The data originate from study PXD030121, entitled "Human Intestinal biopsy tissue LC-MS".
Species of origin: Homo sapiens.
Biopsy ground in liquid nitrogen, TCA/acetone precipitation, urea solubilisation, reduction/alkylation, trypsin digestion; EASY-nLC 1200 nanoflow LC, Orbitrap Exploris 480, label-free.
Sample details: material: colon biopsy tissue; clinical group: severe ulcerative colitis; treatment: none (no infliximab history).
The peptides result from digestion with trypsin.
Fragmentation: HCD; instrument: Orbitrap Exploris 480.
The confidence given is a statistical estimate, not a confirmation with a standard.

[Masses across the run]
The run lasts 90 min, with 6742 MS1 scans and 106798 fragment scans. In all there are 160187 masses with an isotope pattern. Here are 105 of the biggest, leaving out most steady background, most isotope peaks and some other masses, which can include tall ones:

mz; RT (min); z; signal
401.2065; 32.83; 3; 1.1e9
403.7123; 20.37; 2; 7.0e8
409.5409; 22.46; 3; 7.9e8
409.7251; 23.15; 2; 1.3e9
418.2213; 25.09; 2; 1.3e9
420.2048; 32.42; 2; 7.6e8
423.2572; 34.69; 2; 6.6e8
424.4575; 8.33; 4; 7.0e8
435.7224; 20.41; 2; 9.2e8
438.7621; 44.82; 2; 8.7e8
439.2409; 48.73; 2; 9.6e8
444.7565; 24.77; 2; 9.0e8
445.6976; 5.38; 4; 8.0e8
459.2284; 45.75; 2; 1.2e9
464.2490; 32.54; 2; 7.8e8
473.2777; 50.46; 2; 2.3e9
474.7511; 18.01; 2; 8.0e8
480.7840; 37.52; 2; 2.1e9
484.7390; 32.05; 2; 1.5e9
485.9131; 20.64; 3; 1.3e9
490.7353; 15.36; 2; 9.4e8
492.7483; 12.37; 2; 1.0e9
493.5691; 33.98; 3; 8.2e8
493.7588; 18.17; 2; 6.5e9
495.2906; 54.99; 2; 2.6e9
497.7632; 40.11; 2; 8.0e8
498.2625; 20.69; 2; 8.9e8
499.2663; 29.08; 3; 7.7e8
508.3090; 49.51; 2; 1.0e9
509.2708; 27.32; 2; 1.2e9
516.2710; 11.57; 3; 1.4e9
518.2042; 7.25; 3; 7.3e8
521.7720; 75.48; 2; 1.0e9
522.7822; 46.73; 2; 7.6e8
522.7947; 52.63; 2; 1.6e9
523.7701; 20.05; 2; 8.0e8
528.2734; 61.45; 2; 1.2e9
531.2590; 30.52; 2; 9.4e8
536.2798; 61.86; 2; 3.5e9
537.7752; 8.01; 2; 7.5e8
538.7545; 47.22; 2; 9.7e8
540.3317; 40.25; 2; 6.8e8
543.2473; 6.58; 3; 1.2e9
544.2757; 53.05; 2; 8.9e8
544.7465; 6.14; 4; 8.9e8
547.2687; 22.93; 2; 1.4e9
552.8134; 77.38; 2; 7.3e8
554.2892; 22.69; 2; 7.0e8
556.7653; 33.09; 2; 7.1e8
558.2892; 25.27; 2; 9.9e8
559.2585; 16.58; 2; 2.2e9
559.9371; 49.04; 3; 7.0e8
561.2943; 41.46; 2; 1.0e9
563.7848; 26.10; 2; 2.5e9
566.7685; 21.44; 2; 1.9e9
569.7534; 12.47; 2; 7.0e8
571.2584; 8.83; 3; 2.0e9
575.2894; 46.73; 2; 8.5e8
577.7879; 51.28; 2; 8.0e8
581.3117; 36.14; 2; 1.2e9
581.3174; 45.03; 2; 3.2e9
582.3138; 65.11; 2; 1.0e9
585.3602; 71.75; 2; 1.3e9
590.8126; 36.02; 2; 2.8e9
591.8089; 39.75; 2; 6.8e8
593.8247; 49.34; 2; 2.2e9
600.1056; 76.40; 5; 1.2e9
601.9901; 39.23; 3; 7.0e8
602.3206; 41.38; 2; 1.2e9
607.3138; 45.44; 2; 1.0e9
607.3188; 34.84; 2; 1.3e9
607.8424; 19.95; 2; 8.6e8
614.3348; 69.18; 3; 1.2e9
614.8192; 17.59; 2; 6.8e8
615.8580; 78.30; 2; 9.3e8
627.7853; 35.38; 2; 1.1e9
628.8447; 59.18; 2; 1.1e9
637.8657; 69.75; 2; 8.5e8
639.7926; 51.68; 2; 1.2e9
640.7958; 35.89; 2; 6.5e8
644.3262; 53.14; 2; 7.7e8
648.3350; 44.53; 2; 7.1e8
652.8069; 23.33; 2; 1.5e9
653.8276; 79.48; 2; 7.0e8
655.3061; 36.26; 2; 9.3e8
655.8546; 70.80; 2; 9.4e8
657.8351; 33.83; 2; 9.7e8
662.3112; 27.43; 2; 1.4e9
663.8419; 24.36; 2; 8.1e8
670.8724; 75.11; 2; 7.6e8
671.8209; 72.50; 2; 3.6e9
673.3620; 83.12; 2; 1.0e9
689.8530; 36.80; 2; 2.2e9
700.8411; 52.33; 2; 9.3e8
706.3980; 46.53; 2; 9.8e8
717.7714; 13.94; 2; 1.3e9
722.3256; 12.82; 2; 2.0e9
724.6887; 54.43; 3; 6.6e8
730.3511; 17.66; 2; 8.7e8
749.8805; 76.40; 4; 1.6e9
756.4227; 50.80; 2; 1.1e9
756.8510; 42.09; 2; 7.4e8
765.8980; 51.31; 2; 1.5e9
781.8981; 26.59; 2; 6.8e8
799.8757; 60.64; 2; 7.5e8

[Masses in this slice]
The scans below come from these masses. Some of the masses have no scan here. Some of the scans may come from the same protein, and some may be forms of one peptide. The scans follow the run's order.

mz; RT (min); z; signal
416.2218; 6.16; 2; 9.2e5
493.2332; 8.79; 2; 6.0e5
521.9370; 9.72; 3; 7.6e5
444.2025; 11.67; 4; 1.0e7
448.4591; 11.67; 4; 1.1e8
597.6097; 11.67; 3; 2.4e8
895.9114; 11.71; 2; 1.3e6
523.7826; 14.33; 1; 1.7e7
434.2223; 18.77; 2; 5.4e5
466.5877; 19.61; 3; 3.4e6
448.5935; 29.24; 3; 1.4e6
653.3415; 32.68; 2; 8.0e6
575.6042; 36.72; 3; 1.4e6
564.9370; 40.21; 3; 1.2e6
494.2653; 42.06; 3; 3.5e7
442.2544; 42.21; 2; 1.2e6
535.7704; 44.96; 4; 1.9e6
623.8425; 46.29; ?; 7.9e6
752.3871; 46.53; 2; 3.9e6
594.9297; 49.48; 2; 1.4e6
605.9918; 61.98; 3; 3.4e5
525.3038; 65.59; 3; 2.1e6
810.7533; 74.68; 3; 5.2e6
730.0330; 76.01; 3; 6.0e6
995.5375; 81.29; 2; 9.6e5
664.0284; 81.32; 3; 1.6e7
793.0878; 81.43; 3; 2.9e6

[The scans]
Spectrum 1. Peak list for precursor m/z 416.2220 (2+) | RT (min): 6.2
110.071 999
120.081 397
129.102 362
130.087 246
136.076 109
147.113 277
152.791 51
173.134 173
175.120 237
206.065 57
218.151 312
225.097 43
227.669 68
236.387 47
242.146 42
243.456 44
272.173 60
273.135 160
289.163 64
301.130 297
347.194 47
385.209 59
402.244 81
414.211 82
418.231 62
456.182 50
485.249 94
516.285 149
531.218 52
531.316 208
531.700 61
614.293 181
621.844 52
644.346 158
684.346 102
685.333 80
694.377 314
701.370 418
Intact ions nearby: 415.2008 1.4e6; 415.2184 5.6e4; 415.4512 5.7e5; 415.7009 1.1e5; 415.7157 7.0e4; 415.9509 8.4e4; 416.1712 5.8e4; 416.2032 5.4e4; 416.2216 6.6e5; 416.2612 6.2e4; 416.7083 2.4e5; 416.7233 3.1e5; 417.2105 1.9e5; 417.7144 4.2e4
Likeliest peptide: HYLAEAK
Assignment confidence: 99%
Ion assignments: {"y1": 147.113, "y2": 218.151, "y3": 347.194, "y4": 418.231, "y5": 531.316, "y6": 694.377, "b2": 301.130, "b3": 414.211, "b4": 485.249, "b5": 614.293, "b6": 685.333, "y1-H2O": 129.102, "y1-NH3": 130.087, "a2": 273.135, "LAEA internal": 385.209, "imm H": 110.071, "imm Y": 136.076}

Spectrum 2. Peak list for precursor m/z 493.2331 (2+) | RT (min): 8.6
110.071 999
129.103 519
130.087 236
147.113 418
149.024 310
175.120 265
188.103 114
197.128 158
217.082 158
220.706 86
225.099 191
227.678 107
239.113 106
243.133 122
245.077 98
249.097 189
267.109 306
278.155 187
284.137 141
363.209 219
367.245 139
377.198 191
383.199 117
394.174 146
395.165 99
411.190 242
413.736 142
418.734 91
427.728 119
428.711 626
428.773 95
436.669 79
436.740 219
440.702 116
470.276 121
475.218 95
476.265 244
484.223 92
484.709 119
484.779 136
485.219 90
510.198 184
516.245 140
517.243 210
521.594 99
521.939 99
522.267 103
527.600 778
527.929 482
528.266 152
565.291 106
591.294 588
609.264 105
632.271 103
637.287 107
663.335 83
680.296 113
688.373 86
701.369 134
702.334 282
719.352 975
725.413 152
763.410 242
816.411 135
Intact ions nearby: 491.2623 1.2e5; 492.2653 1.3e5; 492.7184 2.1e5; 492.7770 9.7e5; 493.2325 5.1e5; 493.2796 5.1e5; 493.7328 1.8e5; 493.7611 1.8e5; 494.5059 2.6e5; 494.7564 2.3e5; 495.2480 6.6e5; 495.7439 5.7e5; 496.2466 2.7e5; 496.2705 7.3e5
Likeliest peptide: (+42.01)-SHQDVAMR
Assignment confidence: 99%
Ion assignments: {"y1": 175.120, "y3": 377.198, "y4": 476.265, "y5": 591.294, "y6": 719.352, "y7^2": 428.711, "b2": 267.109, "b3": 395.165, "b4": 510.198, "b5": 609.264, "b6": 680.296, "y6-NH3": 702.334, "b2-H2O": 249.097, "a2": 239.113, "precursor-H2O^2": 484.223, "imm H": 110.071}

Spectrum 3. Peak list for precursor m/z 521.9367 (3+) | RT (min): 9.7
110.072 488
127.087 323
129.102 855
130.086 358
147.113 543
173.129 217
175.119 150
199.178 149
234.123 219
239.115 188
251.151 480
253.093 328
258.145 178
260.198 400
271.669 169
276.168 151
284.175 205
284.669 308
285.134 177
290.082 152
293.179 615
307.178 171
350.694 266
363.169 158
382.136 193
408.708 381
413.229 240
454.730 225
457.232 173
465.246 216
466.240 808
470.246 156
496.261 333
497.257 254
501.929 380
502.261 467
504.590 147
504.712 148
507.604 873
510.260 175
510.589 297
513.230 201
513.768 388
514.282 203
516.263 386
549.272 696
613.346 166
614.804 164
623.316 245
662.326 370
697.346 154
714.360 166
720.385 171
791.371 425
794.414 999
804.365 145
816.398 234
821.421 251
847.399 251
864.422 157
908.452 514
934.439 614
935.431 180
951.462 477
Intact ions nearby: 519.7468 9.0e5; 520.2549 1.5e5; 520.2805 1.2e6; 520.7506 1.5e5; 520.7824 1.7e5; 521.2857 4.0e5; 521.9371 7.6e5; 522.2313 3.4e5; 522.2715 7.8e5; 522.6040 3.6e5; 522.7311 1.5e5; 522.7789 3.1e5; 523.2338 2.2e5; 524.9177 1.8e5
Likeliest peptide: KFHTVSGSK(+43.01)C(+57.02)EIK
Assignment confidence: 90%
Ion assignments: {"y1": 147.113, "y2": 260.198, "y4": 549.272, "y5": 720.385, "y7": 864.422, "y8": 951.462, "b2": 276.168, "b3": 413.229, "b4": 514.282, "b5": 613.346, "b5^2": 307.178, "b6^2": 350.694, "y1-H2O": 129.102, "y1-NH3": 130.086, "y7-NH3": 847.399, "y8-NH3": 934.439, "b4-H2O": 496.261, "b4-NH3": 497.257, "precursor-NH3^3": 516.263, "imm H": 110.072}

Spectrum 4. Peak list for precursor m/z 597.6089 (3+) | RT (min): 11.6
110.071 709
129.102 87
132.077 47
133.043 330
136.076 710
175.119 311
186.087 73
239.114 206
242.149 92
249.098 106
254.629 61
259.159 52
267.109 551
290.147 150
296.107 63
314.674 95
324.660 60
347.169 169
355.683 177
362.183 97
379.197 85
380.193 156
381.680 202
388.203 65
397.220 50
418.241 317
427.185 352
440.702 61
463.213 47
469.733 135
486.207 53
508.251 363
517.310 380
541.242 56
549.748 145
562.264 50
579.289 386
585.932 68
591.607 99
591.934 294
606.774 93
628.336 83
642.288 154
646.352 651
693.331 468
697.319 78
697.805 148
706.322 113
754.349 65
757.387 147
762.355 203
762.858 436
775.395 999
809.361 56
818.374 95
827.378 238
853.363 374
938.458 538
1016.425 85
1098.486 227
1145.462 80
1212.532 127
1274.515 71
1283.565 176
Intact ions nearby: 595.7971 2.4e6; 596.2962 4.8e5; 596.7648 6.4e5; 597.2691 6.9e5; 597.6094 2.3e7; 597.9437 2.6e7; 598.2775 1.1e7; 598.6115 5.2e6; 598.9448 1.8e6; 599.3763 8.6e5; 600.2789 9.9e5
Likeliest peptide: HELQANC(+57.02)YEEVKDR
Assignment confidence: 99%
Ion assignments: {"y1": 175.119, "y2": 290.147, "y3": 418.241, "y4": 517.310, "y4^2": 259.159, "y5": 646.352, "y6": 775.395, "y6^2": 388.203, "y7": 938.458, "y7^2": 469.733, "y8": 1098.486, "y8^2": 549.748, "y9": 1212.532, "y9^2": 606.774, "y10": 1283.565, "y10^2": 642.288, "y11^2": 706.322, "y12^2": 762.858, "y13^2": 827.378, "b2": 267.109, "b3": 380.193, "b4": 508.251, "b4^2": 254.629, "b5": 579.289, "b6": 693.331, "b6^2": 347.169, "b7": 853.363, "b7^2": 427.185, "b8": 1016.425, "b9": 1145.462, "b10": 1274.515, "y5-H2O": 628.336, "y5-H2O^2": 314.674, "y6-H2O": 757.387, "y6-H2O^2": 379.197, "y11-H2O^2": 697.319, "y11-NH3^2": 697.805, "y12-NH3^2": 754.349, "y13-H2O^2": 818.374, "b2-H2O": 249.098, "b3-H2O": 362.183, "b5-NH3": 562.264, "a2": 239.114, "precursor-H2O^3": 591.607, "precursor-NH3^3": 591.934, "AN internal": 186.087, "LQ internal": 242.149, "imm H": 110.071, "imm C(cam)": 133.043, "imm Y": 136.076}

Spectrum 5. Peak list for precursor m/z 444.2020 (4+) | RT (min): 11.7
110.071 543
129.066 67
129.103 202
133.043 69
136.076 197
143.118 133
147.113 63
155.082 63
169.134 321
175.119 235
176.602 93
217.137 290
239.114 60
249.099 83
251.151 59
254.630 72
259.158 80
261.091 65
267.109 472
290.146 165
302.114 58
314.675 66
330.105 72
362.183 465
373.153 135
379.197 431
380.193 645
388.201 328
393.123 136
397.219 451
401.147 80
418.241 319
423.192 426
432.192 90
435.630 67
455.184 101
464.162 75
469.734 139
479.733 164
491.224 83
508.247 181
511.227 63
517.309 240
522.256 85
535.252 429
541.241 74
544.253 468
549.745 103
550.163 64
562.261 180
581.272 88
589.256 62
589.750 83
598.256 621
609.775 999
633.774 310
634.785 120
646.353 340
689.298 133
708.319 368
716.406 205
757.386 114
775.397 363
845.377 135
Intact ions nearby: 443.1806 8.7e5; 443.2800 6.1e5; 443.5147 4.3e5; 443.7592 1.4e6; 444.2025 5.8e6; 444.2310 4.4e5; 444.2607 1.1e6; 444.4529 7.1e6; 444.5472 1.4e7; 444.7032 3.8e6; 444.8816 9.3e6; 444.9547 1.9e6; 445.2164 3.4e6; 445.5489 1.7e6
Against scan 4, the neutral mass is about 17.03 Da lighter. The peaks in common include that scan's y3, y4, y4^2, y5, y6, y6^2, y7^2 and y8^2. Shifted by that mass, divided by the ion's charge: that scan's y9^2 to 598.256, y10^2 to 633.774.
Likeliest peptide: HELQAN(-17.03)C(+57.02)YEEVKDR
Assignment confidence: 75%
Ion assignments: {"y1": 175.119, "y2": 290.146, "y3": 418.241, "y4": 517.309, "y4^2": 259.158, "y5": 646.353, "y6": 775.397, "y6^2": 388.201, "y7^2": 469.734, "y8^2": 549.745, "y9^2": 598.256, "y10^2": 633.774, "b2": 267.109, "b3": 380.193, "b4": 508.247, "b4^2": 254.630, "y5-H2O^2": 314.675, "y6-H2O": 757.386, "y6-H2O^2": 379.197, "y9-H2O^2": 589.256, "b2-H2O": 249.099, "b3-H2O": 362.183, "b4-NH3": 491.224, "b5-NH3": 562.261, "a2": 239.114, "N(-17.03)C(+57.02)YE internal": 550.163, "imm H": 110.071, "imm C(cam)": 133.043, "imm Y": 136.076}

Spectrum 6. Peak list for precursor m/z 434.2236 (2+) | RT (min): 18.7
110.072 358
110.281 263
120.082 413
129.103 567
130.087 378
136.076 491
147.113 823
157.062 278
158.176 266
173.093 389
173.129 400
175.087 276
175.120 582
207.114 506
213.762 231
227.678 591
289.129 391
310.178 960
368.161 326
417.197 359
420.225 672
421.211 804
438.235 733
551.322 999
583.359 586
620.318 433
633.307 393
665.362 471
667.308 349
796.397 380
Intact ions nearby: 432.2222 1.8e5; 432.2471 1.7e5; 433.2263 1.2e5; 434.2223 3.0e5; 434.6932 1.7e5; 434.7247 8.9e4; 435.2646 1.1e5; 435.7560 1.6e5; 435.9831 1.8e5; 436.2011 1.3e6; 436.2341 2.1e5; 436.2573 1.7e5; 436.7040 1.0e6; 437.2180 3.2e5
Likeliest peptide: none found

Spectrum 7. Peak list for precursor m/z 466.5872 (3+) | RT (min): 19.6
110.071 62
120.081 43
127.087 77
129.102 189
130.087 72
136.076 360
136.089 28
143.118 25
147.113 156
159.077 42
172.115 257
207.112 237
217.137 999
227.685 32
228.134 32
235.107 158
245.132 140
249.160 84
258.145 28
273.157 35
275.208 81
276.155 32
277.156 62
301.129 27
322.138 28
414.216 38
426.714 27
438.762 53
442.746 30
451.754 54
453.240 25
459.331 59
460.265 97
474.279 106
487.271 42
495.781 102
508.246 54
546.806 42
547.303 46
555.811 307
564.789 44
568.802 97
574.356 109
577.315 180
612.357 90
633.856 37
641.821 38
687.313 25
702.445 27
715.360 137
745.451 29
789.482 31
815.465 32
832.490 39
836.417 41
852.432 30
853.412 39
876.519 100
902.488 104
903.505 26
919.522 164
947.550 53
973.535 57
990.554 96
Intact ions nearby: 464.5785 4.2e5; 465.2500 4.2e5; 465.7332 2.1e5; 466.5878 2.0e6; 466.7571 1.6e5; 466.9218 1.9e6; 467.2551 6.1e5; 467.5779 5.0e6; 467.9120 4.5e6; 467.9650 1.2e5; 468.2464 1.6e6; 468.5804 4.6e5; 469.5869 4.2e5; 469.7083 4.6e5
Likeliest peptide: MIYASSK(+43.01)DAIKK
Assignment confidence: 85%
Ion assignments: {"y1": 147.113, "y2": 275.208, "y4": 459.331, "y5": 574.356, "y6": 745.451, "y7": 832.490, "y8": 919.522, "y8^2": 460.265, "y9": 990.554, "y9^2": 495.781, "y10^2": 577.315, "y11^2": 633.856, "b2": 245.132, "y1-H2O": 129.102, "y1-NH3": 130.087, "y7-NH3": 815.465, "y8-NH3": 902.488, "y8-NH3^2": 451.754, "y9-NH3": 973.535, "y9-NH3^2": 487.271, "y10-NH3^2": 568.802, "a2": 217.137, "AS internal": 159.077, "YA-CO internal": 207.112, "YA internal": 235.107, "IY-CO internal": 249.160, "IY internal": 277.156, "YAS internal": 322.138, "imm Y": 136.076}

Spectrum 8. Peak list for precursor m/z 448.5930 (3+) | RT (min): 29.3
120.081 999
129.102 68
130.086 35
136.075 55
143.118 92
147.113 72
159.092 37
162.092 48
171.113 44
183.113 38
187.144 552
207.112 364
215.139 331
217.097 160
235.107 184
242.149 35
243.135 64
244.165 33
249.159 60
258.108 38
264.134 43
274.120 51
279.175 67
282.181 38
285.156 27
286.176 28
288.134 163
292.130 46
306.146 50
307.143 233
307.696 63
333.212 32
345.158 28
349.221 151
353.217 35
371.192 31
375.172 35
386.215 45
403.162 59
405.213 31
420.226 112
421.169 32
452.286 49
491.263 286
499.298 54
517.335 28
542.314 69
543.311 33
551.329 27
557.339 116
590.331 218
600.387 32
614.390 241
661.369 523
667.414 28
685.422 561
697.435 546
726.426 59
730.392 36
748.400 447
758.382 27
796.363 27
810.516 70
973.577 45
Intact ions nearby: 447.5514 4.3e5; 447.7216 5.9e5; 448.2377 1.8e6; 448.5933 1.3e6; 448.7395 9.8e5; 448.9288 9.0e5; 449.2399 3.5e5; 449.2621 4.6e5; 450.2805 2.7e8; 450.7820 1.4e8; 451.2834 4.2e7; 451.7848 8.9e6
Likeliest peptide: LEQYIPSRPLK
Assignment confidence: 99%
Ion assignments: {"y1": 147.113, "y5": 600.387, "y6": 697.435, "y6^2": 349.221, "y7": 810.516, "y8": 973.577, "y9^2": 551.329, "b2": 243.135, "b3": 371.192, "y1-H2O": 129.102, "y1-NH3": 130.086, "y9-H2O^2": 542.314, "b10-H2O^2": 590.331, "a2": 215.139, "EQY-H2O internal": 403.162, "EQY internal": 421.169, "imm Y": 136.075}
Likely interfering peptide: FSAVALC(+57.02)K, charge 2, m/z 448.24; its peaks: b2 235.107, b3 306.146, y2 307.143, b4 405.213, y3 420.226, y4 491.263, y6 661.369, y7 748.400

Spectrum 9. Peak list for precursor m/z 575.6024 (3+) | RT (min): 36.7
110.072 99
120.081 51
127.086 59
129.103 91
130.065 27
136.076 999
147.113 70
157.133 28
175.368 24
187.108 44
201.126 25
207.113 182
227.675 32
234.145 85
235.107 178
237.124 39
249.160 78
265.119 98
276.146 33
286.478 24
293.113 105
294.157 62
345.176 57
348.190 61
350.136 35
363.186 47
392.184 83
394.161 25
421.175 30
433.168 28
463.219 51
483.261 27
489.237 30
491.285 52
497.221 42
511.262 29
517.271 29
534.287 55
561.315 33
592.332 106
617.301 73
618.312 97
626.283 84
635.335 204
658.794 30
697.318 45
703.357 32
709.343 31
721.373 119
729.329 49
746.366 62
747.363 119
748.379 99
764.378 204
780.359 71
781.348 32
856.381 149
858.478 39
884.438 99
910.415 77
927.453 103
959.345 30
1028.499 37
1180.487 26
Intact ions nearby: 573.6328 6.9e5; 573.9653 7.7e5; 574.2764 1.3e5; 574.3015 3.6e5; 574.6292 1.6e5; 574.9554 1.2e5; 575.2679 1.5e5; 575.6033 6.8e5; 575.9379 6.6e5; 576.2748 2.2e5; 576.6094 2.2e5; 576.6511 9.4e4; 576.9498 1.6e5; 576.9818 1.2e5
Likeliest peptide: YALYDATYETK(+43.01)ESK
Assignment confidence: 90%
Ion assignments: {"y1": 147.113, "y2": 234.145, "y3": 363.186, "y4": 534.287, "y5": 635.335, "y6": 764.378, "y7": 927.453, "y8": 1028.499, "b2": 235.107, "b3": 348.190, "b4": 511.262, "b5": 626.283, "b6": 697.318, "y1-H2O": 129.103, "y3-H2O": 345.176, "y5-NH3": 618.312, "y6-H2O": 746.366, "y6-NH3": 747.363, "y7-NH3": 910.415, "b7-H2O": 780.359, "b13-NH3^2": 781.348, "a2": 207.113, "a4": 483.261, "TY-CO internal": 237.124, "TY internal": 265.119, "YE internal": 293.113, "YDA internal": 350.136, "LYD internal": 392.184, "TYE internal": 394.161, "ALYD internal": 463.219, "imm Y": 136.076}

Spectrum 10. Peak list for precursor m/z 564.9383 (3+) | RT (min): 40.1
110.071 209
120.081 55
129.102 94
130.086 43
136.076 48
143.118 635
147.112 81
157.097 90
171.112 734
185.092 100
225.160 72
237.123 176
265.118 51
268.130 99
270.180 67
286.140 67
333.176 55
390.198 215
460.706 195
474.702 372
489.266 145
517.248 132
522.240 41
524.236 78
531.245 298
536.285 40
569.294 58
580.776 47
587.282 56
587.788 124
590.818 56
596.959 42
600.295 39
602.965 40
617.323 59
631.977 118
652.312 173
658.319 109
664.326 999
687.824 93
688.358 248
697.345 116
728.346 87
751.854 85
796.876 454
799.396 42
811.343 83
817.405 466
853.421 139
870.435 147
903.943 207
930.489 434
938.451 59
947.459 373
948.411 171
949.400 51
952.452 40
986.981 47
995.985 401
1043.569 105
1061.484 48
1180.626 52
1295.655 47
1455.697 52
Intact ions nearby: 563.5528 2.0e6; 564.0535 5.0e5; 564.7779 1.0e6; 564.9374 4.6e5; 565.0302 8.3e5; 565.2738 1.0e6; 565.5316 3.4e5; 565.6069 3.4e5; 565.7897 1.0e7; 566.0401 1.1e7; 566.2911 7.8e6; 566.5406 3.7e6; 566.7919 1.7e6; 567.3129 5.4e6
Likeliest peptide: C(+57.02)SLPDHLPSVGEEPR
Assignment confidence: 60%
Ion assignments: {"y5": 587.282, "y8": 870.435, "y8-NH3": 853.421, "y12-NH3^2": 658.319, "imm H": 110.071}

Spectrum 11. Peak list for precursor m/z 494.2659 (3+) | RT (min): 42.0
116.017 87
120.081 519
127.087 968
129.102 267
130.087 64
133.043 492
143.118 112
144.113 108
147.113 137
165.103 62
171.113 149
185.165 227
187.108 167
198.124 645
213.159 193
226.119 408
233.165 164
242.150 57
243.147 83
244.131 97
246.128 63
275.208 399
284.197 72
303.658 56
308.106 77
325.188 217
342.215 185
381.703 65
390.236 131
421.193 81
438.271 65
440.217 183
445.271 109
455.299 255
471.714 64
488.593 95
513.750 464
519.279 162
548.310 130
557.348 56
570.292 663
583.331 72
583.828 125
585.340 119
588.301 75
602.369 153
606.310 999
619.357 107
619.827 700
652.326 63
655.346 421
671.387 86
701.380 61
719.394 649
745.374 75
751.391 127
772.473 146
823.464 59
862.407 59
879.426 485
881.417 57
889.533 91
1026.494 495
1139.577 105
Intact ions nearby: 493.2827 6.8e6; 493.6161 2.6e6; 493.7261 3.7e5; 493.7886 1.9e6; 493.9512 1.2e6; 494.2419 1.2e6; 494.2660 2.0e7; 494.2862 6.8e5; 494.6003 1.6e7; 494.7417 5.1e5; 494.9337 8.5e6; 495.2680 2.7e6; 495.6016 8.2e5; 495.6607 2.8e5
Likeliest peptide: (+43.01)-KAVLFC(+57.02)LSEDKK
Assignment confidence: 90%
Ion assignments: {"y1": 147.113, "y2": 275.208, "y3": 390.236, "y4": 519.279, "y5": 606.310, "y5^2": 303.658, "y6": 719.394, "y7": 879.426, "y7^2": 440.217, "y8": 1026.494, "y8^2": 513.750, "y9": 1139.577, "y9^2": 570.292, "y10^2": 619.827, "y11^2": 655.346, "b2": 243.147, "b3": 342.215, "b4": 455.299, "b5": 602.369, "b6^2": 381.703, "y1-H2O": 129.102, "y1-NH3": 130.087, "y3-NH3^2": 187.108, "y5-H2O": 588.301, "y6-H2O": 701.380, "y7-NH3": 862.407, "b2-NH3": 226.119, "b3-NH3": 325.188, "b4-NH3": 438.271, "b5-NH3": 585.340, "b6-NH3": 745.374, "a1": 144.113, "precursor-NH3^3": 488.593, "AV-CO internal": 143.118, "AV internal": 171.113, "VL-CO internal": 185.165, "VL internal": 213.159, "DK internal": 244.131, "AVL internal": 284.197, "FC(+57.02) internal": 308.106, "LFC(+57.02) internal": 421.193, "imm F": 120.081, "imm C(cam)": 133.043}

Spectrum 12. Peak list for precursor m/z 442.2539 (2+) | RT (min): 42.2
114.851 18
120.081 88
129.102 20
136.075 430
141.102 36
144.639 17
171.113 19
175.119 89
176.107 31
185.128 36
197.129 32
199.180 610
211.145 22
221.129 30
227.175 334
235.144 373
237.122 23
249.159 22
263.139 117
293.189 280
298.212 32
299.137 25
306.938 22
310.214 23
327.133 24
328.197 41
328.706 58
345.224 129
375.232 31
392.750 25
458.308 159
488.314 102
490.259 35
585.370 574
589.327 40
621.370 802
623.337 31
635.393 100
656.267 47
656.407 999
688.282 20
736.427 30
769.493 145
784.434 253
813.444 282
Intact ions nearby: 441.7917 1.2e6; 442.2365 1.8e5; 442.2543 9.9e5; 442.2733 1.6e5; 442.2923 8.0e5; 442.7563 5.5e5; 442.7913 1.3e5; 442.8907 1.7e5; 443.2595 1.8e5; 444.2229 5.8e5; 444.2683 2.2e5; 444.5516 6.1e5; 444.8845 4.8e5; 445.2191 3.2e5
Likeliest peptide: VYYLGIR
Assignment confidence: 99%
Ion assignments: {"y1": 175.119, "y3": 345.224, "y4": 458.308, "y5": 621.370, "y6": 784.434, "b2": 263.139, "y3-NH3": 328.197, "a2": 235.144, "imm Y": 136.075}
Likely interfering peptide: IIAPLVTR, charge 2, m/z 441.79; its peaks: b2 227.175, b3 298.212, y3 375.232, y5 585.370, y6 656.407, y7 769.493

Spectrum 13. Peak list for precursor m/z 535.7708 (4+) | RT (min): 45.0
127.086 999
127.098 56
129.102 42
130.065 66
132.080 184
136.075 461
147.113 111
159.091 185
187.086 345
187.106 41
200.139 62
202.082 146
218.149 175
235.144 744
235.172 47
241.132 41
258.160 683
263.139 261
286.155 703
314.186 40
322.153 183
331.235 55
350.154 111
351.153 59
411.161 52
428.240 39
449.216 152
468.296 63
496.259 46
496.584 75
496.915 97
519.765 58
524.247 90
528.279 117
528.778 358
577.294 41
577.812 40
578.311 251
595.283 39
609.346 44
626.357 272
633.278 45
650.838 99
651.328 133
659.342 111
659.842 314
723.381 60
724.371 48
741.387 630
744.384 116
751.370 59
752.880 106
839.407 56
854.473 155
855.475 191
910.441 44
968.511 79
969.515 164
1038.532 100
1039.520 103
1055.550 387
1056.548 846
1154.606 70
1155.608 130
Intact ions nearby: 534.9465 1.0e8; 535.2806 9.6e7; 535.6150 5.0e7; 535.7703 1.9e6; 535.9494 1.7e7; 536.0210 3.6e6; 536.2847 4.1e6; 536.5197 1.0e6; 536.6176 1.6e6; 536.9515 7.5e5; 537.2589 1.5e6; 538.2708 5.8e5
Likeliest peptide: no confident match
A peptide near this m/z would explain some peaks: VWYVSNIDGTHIAK, charge 3, m/z 534.95; its peaks: y1 147.113, y2 218.149, b2 286.155, y3 331.235, b3 449.216, y4 468.296, y7 741.387, y8 854.473, y9 968.511, y10 1055.550

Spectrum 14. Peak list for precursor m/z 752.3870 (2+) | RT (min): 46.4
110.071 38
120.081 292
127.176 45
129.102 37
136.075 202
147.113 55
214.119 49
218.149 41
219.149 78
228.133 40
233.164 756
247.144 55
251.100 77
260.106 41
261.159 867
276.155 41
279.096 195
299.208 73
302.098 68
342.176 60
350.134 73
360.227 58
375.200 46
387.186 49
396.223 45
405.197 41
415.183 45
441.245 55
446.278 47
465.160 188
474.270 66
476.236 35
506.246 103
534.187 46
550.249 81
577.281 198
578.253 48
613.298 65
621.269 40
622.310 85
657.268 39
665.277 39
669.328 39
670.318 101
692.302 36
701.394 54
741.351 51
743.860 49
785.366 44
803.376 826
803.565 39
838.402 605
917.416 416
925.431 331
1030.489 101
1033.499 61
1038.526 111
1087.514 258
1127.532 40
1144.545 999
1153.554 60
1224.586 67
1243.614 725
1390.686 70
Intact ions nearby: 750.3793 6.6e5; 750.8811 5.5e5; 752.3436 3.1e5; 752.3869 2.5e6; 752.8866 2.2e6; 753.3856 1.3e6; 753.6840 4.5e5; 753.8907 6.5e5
Likeliest peptide: IFVGGLNPEATEEK
Assignment confidence: 99%
Ion assignments: {"y1": 147.113, "y2": 276.155, "y3": 405.197, "y4": 506.246, "y5": 577.281, "y7": 803.376, "y8": 917.416, "y10": 1087.514, "y11": 1144.545, "y12": 1243.614, "y12^2": 622.310, "y13": 1390.686, "b2": 261.159, "b3": 360.227, "b5": 474.270, "b7": 701.394, "y1-H2O": 129.102, "y3-H2O": 387.186, "y7-H2O": 785.366, "a2": 233.164, "a5": 446.278, "VGG internal": 214.119, "FV-CO internal": 219.149, "LN internal": 228.133, "FV internal": 247.144, "GGLN internal": 342.176, "PEATEE internal": 657.268, "imm F": 120.081}

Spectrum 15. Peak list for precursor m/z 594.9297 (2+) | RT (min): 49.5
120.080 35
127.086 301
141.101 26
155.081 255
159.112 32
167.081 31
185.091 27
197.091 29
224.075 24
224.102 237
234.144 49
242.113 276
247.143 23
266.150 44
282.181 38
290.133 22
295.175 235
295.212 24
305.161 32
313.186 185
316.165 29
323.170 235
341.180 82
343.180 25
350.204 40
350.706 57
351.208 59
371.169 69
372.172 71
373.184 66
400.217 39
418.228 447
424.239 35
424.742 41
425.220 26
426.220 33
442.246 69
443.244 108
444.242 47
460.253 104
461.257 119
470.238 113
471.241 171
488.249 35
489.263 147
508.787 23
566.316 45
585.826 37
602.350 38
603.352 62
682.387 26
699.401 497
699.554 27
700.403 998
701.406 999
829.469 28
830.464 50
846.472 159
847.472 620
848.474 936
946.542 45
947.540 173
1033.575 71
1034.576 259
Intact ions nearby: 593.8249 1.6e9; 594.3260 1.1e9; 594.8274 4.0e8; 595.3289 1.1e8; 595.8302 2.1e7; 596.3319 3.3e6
Likeliest peptide: no peptide assigned
A peptide near this m/z would explain some peaks: GPSVFPLAPSSK, charge 2, m/z 593.82; its peaks: b2 155.081, y2 234.144, b3 242.113, b4 341.180, y4 418.228, b5 488.249, y5 489.263, y6 602.350, y7 699.401, y8 846.472

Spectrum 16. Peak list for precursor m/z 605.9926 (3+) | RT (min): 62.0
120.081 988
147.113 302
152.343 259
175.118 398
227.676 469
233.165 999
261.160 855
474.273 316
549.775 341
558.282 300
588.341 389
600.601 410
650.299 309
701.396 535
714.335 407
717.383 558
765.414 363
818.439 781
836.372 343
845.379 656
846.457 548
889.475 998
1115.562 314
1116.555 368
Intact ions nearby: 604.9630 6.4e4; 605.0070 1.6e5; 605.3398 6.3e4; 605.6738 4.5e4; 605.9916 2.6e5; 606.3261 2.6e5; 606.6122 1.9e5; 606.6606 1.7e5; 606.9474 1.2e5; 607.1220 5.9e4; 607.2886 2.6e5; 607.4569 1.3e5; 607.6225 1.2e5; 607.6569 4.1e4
Relative to scan 14, this peptide measures about 312.20 Da heavier. Shared peaks include scan 14's b2, b5 and b7. Shifted by that mass: scan 14's y2 to 588.341 (y4 here), y3 to 717.383 (y5 here), y4 to 818.439 (y6 here), y5 to 889.475 (y7 here), y7 to 1115.562 (y9 here).
Likeliest peptide: IFVGGLNPEATEEK(+43.01)IR
Assignment confidence: 90%
Ion assignments: {"y1": 175.118, "y4": 588.341, "y5": 717.383, "y6": 818.439, "y7": 889.475, "y9": 1115.562, "y9^2": 558.282, "b2": 261.160, "b5": 474.273, "b7": 701.396, "y9-NH3^2": 549.775, "a2": 233.165, "imm F": 120.081}

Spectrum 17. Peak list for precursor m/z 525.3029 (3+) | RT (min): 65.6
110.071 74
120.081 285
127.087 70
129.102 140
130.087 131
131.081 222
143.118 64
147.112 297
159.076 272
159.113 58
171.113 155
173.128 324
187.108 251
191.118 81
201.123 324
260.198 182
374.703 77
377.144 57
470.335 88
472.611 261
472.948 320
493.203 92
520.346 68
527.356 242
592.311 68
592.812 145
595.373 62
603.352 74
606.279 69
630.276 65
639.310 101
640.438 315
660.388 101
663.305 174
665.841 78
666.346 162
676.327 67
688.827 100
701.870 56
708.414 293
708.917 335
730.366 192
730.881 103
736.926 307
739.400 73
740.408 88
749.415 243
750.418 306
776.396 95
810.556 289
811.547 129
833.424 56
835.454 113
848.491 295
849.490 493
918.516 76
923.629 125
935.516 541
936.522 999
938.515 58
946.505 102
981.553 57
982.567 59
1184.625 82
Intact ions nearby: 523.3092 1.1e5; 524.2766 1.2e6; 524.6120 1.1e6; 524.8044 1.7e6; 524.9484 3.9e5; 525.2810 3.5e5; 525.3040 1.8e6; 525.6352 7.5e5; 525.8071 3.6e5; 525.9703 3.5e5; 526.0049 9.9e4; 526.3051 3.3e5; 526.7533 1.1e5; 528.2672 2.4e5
Likeliest peptide: TGPEEHLGILGPLIK
Assignment confidence: 99%
Ion assignments: {"y1": 147.112, "y2": 260.198, "y4": 470.335, "y5": 527.356, "y6": 640.438, "y8": 810.556, "y9": 923.629, "y11^2": 595.373, "y13^2": 708.414, "y13^3": 472.611, "y14^2": 736.926, "b2": 159.076, "y1-H2O": 129.102, "y1-NH3": 130.087, "b12-H2O^2": 592.311, "a2": 131.081, "PEEH internal": 493.203, "PEEHLG internal": 663.305, "imm H": 110.071, "y13^3 M+1": 472.948, "y13^2 M+1": 708.917}
Likely interfering peptide: ISVNDFIIK, charge 2, m/z 524.81; its peaks: b2 201.123, y4 520.346, b6 676.327, y6 749.415, y7 848.491, y8 935.516

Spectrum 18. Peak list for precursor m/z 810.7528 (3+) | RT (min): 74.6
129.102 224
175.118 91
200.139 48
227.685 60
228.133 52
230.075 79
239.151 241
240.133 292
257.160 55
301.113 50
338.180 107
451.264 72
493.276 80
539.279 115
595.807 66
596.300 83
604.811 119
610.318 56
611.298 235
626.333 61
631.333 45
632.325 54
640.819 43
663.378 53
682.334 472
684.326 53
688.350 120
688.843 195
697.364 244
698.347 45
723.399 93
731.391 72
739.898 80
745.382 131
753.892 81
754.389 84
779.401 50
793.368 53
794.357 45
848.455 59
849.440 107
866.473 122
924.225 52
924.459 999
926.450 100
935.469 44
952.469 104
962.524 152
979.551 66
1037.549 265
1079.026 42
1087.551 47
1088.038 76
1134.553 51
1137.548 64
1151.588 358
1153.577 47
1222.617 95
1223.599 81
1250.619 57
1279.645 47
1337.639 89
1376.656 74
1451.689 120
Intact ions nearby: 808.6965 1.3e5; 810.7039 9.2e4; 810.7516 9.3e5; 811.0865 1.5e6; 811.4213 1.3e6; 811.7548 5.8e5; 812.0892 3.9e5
Likeliest peptide: QKPGVGLDAINDANLLEAC(+57.02)IYR
Assignment confidence: 99%
Ion assignments: {"y1": 175.118, "y2": 338.180, "y3": 451.264, "y4": 611.298, "y5": 682.334, "y7": 924.459, "y8": 1037.549, "y9": 1151.588, "y10": 1222.617, "y11": 1337.639, "y12": 1451.689, "y20^2": 1087.551, "b2": 257.160, "b9": 866.473, "b10": 979.551, "b12^2": 604.811, "b13": 1279.645, "b14^2": 697.364, "b15^2": 753.892, "y6-H2O": 793.368, "y6-NH3": 794.357, "y9-NH3": 1134.553, "y17-NH3^2": 952.469, "y20-NH3^2": 1079.026, "b2-H2O": 239.151, "b2-NH3": 240.133, "b5-NH3": 493.276, "b7-NH3": 663.378, "b9-H2O": 848.455, "b9-NH3": 849.440, "b10-NH3": 962.524, "b12-H2O^2": 595.807, "b12-NH3^2": 596.300, "b13-H2O^2": 631.333, "b14-NH3": 1376.656, "b14-H2O^2": 688.350, "b14-NH3^2": 688.843, "b15-NH3^2": 745.382, "IN-CO internal": 200.139, "IN internal": 228.133, "ND internal": 230.075, "NDA internal": 301.113, "PGVGLD internal": 539.279, "b15^2 M+1": 754.389}

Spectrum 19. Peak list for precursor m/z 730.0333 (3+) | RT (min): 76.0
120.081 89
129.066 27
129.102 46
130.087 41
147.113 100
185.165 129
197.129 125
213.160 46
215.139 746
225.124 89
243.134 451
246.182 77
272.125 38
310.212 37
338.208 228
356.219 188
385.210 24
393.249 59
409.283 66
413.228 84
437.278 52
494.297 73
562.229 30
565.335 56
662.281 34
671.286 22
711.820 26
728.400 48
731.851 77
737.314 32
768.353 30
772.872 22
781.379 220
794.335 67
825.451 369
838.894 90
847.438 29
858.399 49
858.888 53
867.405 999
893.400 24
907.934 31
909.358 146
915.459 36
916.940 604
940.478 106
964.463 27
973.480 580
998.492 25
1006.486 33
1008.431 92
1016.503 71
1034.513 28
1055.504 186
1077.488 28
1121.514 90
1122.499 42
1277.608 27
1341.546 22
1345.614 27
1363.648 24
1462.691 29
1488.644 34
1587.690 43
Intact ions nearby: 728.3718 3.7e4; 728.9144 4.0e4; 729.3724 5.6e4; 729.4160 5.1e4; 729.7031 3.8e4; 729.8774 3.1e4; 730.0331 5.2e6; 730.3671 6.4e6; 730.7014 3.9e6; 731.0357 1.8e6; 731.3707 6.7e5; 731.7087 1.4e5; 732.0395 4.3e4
Likeliest peptide: EILVGDVGQTVDDPYATFVK, carrying a sodium ion in place of a proton (+21.982 Da) at an undetermined site
Assignment confidence: 90%
Ion assignments: {"y1": 147.113, "y2": 246.182, "y3": 393.249, "y3^2": 197.129, "y4": 494.297, "y5": 565.335, "y6": 728.400, "y7": 825.451, "y7^2": 413.228, "y8": 940.478, "y9": 1077.488, "y11": 1277.608, "y13": 1462.691, "y13^2": 731.851, "y14^2": 781.379, "y15^2": 838.894, "y16^2": 867.405, "y17^2": 916.940, "y18^2": 973.480, "b2": 243.134, "b3": 356.219, "b13": 1363.648, "y1-H2O": 129.102, "y1-NH3": 130.087, "y14-NH3^2": 772.872, "y16-H2O^2": 858.399, "y16-NH3^2": 858.888, "y17-H2O^2": 907.934, "b2-H2O": 225.124, "b3-H2O": 338.208, "b4-H2O": 437.278, "a2": 215.139, "LV-CO internal": 185.165, "LV internal": 213.160, "VGD internal": 272.125, "LVGD internal": 385.210, "imm F": 120.081}

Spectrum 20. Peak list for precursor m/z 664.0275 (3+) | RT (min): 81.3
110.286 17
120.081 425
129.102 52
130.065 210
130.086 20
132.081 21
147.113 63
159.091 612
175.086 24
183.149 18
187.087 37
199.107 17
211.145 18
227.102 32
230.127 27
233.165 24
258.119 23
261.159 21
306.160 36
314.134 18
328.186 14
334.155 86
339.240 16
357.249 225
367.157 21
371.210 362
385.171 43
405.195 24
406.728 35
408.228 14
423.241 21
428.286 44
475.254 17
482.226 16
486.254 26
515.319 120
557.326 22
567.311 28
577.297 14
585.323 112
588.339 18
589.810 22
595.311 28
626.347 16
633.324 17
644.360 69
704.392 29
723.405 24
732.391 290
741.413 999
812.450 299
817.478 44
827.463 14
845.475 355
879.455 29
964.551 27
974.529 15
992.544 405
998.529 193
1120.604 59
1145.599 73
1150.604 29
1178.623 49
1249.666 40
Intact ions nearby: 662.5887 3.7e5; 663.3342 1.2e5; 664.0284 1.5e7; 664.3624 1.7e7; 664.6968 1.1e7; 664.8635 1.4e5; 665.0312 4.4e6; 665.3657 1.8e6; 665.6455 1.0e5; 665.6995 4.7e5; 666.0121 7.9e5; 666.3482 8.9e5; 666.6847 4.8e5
Likeliest peptide: KEDLVFIFWAPESAPLK
Assignment confidence: 99%
Ion assignments: {"y1": 147.113, "y3": 357.249, "y4": 428.286, "y5": 515.319, "y6": 644.360, "y7": 741.413, "y7^2": 371.210, "y8": 812.450, "y8^2": 406.728, "y9": 998.529, "y10": 1145.599, "b3^2": 187.087, "b4": 486.254, "b5": 585.323, "b6": 732.391, "b7": 845.475, "b7^2": 423.241, "b8": 992.544, "b9": 1178.623, "b9^2": 589.810, "b10": 1249.666, "y1-H2O": 129.102, "y1-NH3": 130.086, "y3-H2O": 339.240, "y6-H2O": 626.347, "y7-H2O": 723.405, "b5-H2O": 567.311, "b7-H2O": 827.463, "b8-H2O": 974.529, "a5": 557.326, "a6": 704.392, "a7": 817.478, "a8": 964.551, "PL-CO internal": 183.149, "PE-CO internal": 199.107, "PL internal": 211.145, "PE internal": 227.102, "FI-CO internal": 233.165, "FI internal": 261.159, "FW-CO internal": 306.160, "PES internal": 314.134, "DLV internal": 328.186, "FW internal": 334.155, "APES internal": 385.171, "FIF internal": 408.228, "DLVF internal": 475.254, "PESAP internal": 482.226, "PESAPL internal": 595.311, "imm F": 120.081, "imm W": 159.091}

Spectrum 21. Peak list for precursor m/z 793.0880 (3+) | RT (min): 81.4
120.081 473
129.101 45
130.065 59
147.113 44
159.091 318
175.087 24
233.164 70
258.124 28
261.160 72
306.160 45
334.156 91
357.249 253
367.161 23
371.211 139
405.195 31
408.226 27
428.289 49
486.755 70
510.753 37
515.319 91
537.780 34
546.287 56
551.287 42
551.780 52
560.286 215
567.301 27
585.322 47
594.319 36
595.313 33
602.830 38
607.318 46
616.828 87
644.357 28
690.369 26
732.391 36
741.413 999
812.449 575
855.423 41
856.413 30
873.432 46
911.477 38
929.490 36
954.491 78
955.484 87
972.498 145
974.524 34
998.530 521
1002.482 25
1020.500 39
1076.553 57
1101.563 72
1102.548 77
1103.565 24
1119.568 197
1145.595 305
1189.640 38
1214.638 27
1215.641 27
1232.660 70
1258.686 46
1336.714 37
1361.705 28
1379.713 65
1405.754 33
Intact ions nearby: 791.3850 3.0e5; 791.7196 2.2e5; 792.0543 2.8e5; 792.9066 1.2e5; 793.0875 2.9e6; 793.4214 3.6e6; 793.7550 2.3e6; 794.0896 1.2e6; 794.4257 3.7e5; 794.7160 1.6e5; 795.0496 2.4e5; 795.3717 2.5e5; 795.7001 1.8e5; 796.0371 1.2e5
Likeliest peptide: ESKK(+43.01)EDLVFIFWAPESAPLK
Assignment confidence: 45%
Could also be: ESK(+43.01)KEDLVFIFWAPESAPLK - 40%
The peaks do not settle the modification site.
Ion assignments (top candidate): {"y1": 147.113, "y3": 357.249, "y4": 428.289, "y5": 515.319, "y6": 644.357, "y7": 741.413, "y7^2": 371.211, "y8": 812.449, "y9": 998.530, "y10": 1145.595, "y11": 1258.686, "y12": 1405.754, "b7": 873.432, "b8": 972.498, "b8^2": 486.755, "b9": 1119.568, "b9^2": 560.286, "b10": 1232.660, "b10^2": 616.828, "b11": 1379.713, "b11^2": 690.369, "y1-H2O": 129.101, "b7-H2O": 855.423, "b7-NH3": 856.413, "b8-H2O": 954.491, "b8-NH3": 955.484, "b9-H2O": 1101.563, "b9-NH3": 1102.548, "b9-H2O^2": 551.287, "b9-NH3^2": 551.780, "b10-H2O": 1214.638, "b10-NH3": 1215.641, "b11-H2O": 1361.705, "b17-NH3^2": 1002.482, "FI-CO internal": 233.164, "WA internal": 258.124, "FI internal": 261.160, "FW-CO internal": 306.160, "FW internal": 334.156, "FWA internal": 405.195, "FIF internal": 408.226, "imm F": 120.081, "imm W": 159.091}

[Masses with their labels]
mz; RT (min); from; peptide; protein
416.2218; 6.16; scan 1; HYLAEAK; CHKB
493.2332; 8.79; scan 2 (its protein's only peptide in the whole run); (+42.01)-SHQDVAMR; PKIB (rests on one peptide)
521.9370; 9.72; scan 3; KFHTVSGSK(+43.01)C(+57.02)EIK; HNRNPAB
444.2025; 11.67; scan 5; HELQAN(-17.03)C(+57.02)YEEVKDR (uncertain); CFL1, if the peptide is right
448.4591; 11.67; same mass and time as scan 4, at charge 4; HELQANC(+57.02)YEEVKDR; CFL1
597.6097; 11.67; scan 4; HELQANC(+57.02)YEEVKDR; CFL1
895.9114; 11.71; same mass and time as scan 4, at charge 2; HELQANC(+57.02)YEEVKDR; CFL1
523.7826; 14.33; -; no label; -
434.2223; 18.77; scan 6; no label; -
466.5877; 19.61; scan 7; MIYASSK(+43.01)DAIKK; CFL1 (or a close relative)
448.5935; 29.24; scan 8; LEQYIPSRPLK; CHKB
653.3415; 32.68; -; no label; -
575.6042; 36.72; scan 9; YALYDATYETK(+43.01)ESK; CFL1 (or a close relative)
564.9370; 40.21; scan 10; C(+57.02)SLPDHLPSVGEEPR (uncertain); CHKB, if the peptide is right
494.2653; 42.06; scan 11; (+43.01)-KAVLFC(+57.02)LSEDKK; CFL1
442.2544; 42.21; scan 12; VYYLGIR; HEPH
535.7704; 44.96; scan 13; no label; -
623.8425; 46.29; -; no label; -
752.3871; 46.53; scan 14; IFVGGLNPEATEEK; a variant or close relative of HNRNPAB
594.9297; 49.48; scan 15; no label; -
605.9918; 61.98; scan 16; IFVGGLNPEATEEK(+43.01)IR; a variant or close relative of HNRNPAB
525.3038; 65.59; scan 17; TGPEEHLGILGPLIK; HEPH
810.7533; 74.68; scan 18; QKPGVGLDAINDANLLEAC(+57.02)IYR; FDPS
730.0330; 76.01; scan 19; EILVGDVGQTVDDPYATFVK with a sodium ion in place of a proton (+21.982 Da); the site is not settled; CFL1
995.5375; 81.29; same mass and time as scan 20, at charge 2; KEDLVFIFWAPESAPLK; CFL1 (or a close relative)
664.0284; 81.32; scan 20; KEDLVFIFWAPESAPLK; CFL1 (or a close relative)
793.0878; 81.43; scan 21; ESKK(+43.01)EDLVFIFWAPESAPLK (site uncertain); CFL1 (or a close relative)

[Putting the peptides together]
- Scans 1 and 8: 2 peptides of Choline/ethanolamine kinase (CHKB, Q9Y259). These scans cover residues 144-154 and 315-321 of its 395 residues. Scan 10 may belong here too.
- Scans 3, 14 and 16: 3 peptides of Heterogeneous nuclear ribonucleoprotein A/B (HNRNPAB, Q99729) or of its close relatives.
- Scans 4, 7, 9, 11, 19, 20 and 21: 7 peptides of Cofilin-1 (CFL1, P23528). These scans cover residues 34-45, 54-73, 82-112, 115-126 and 133-146 of its 166 residues. 4 of the peptides could also come from a close relative. Scan 5 may belong here too.
- Scans 12 and 17: 2 peptides of Hephaestin (HEPH, Q9BQS7). These scans cover residues 27-33 and 801-815 of its 1158 residues.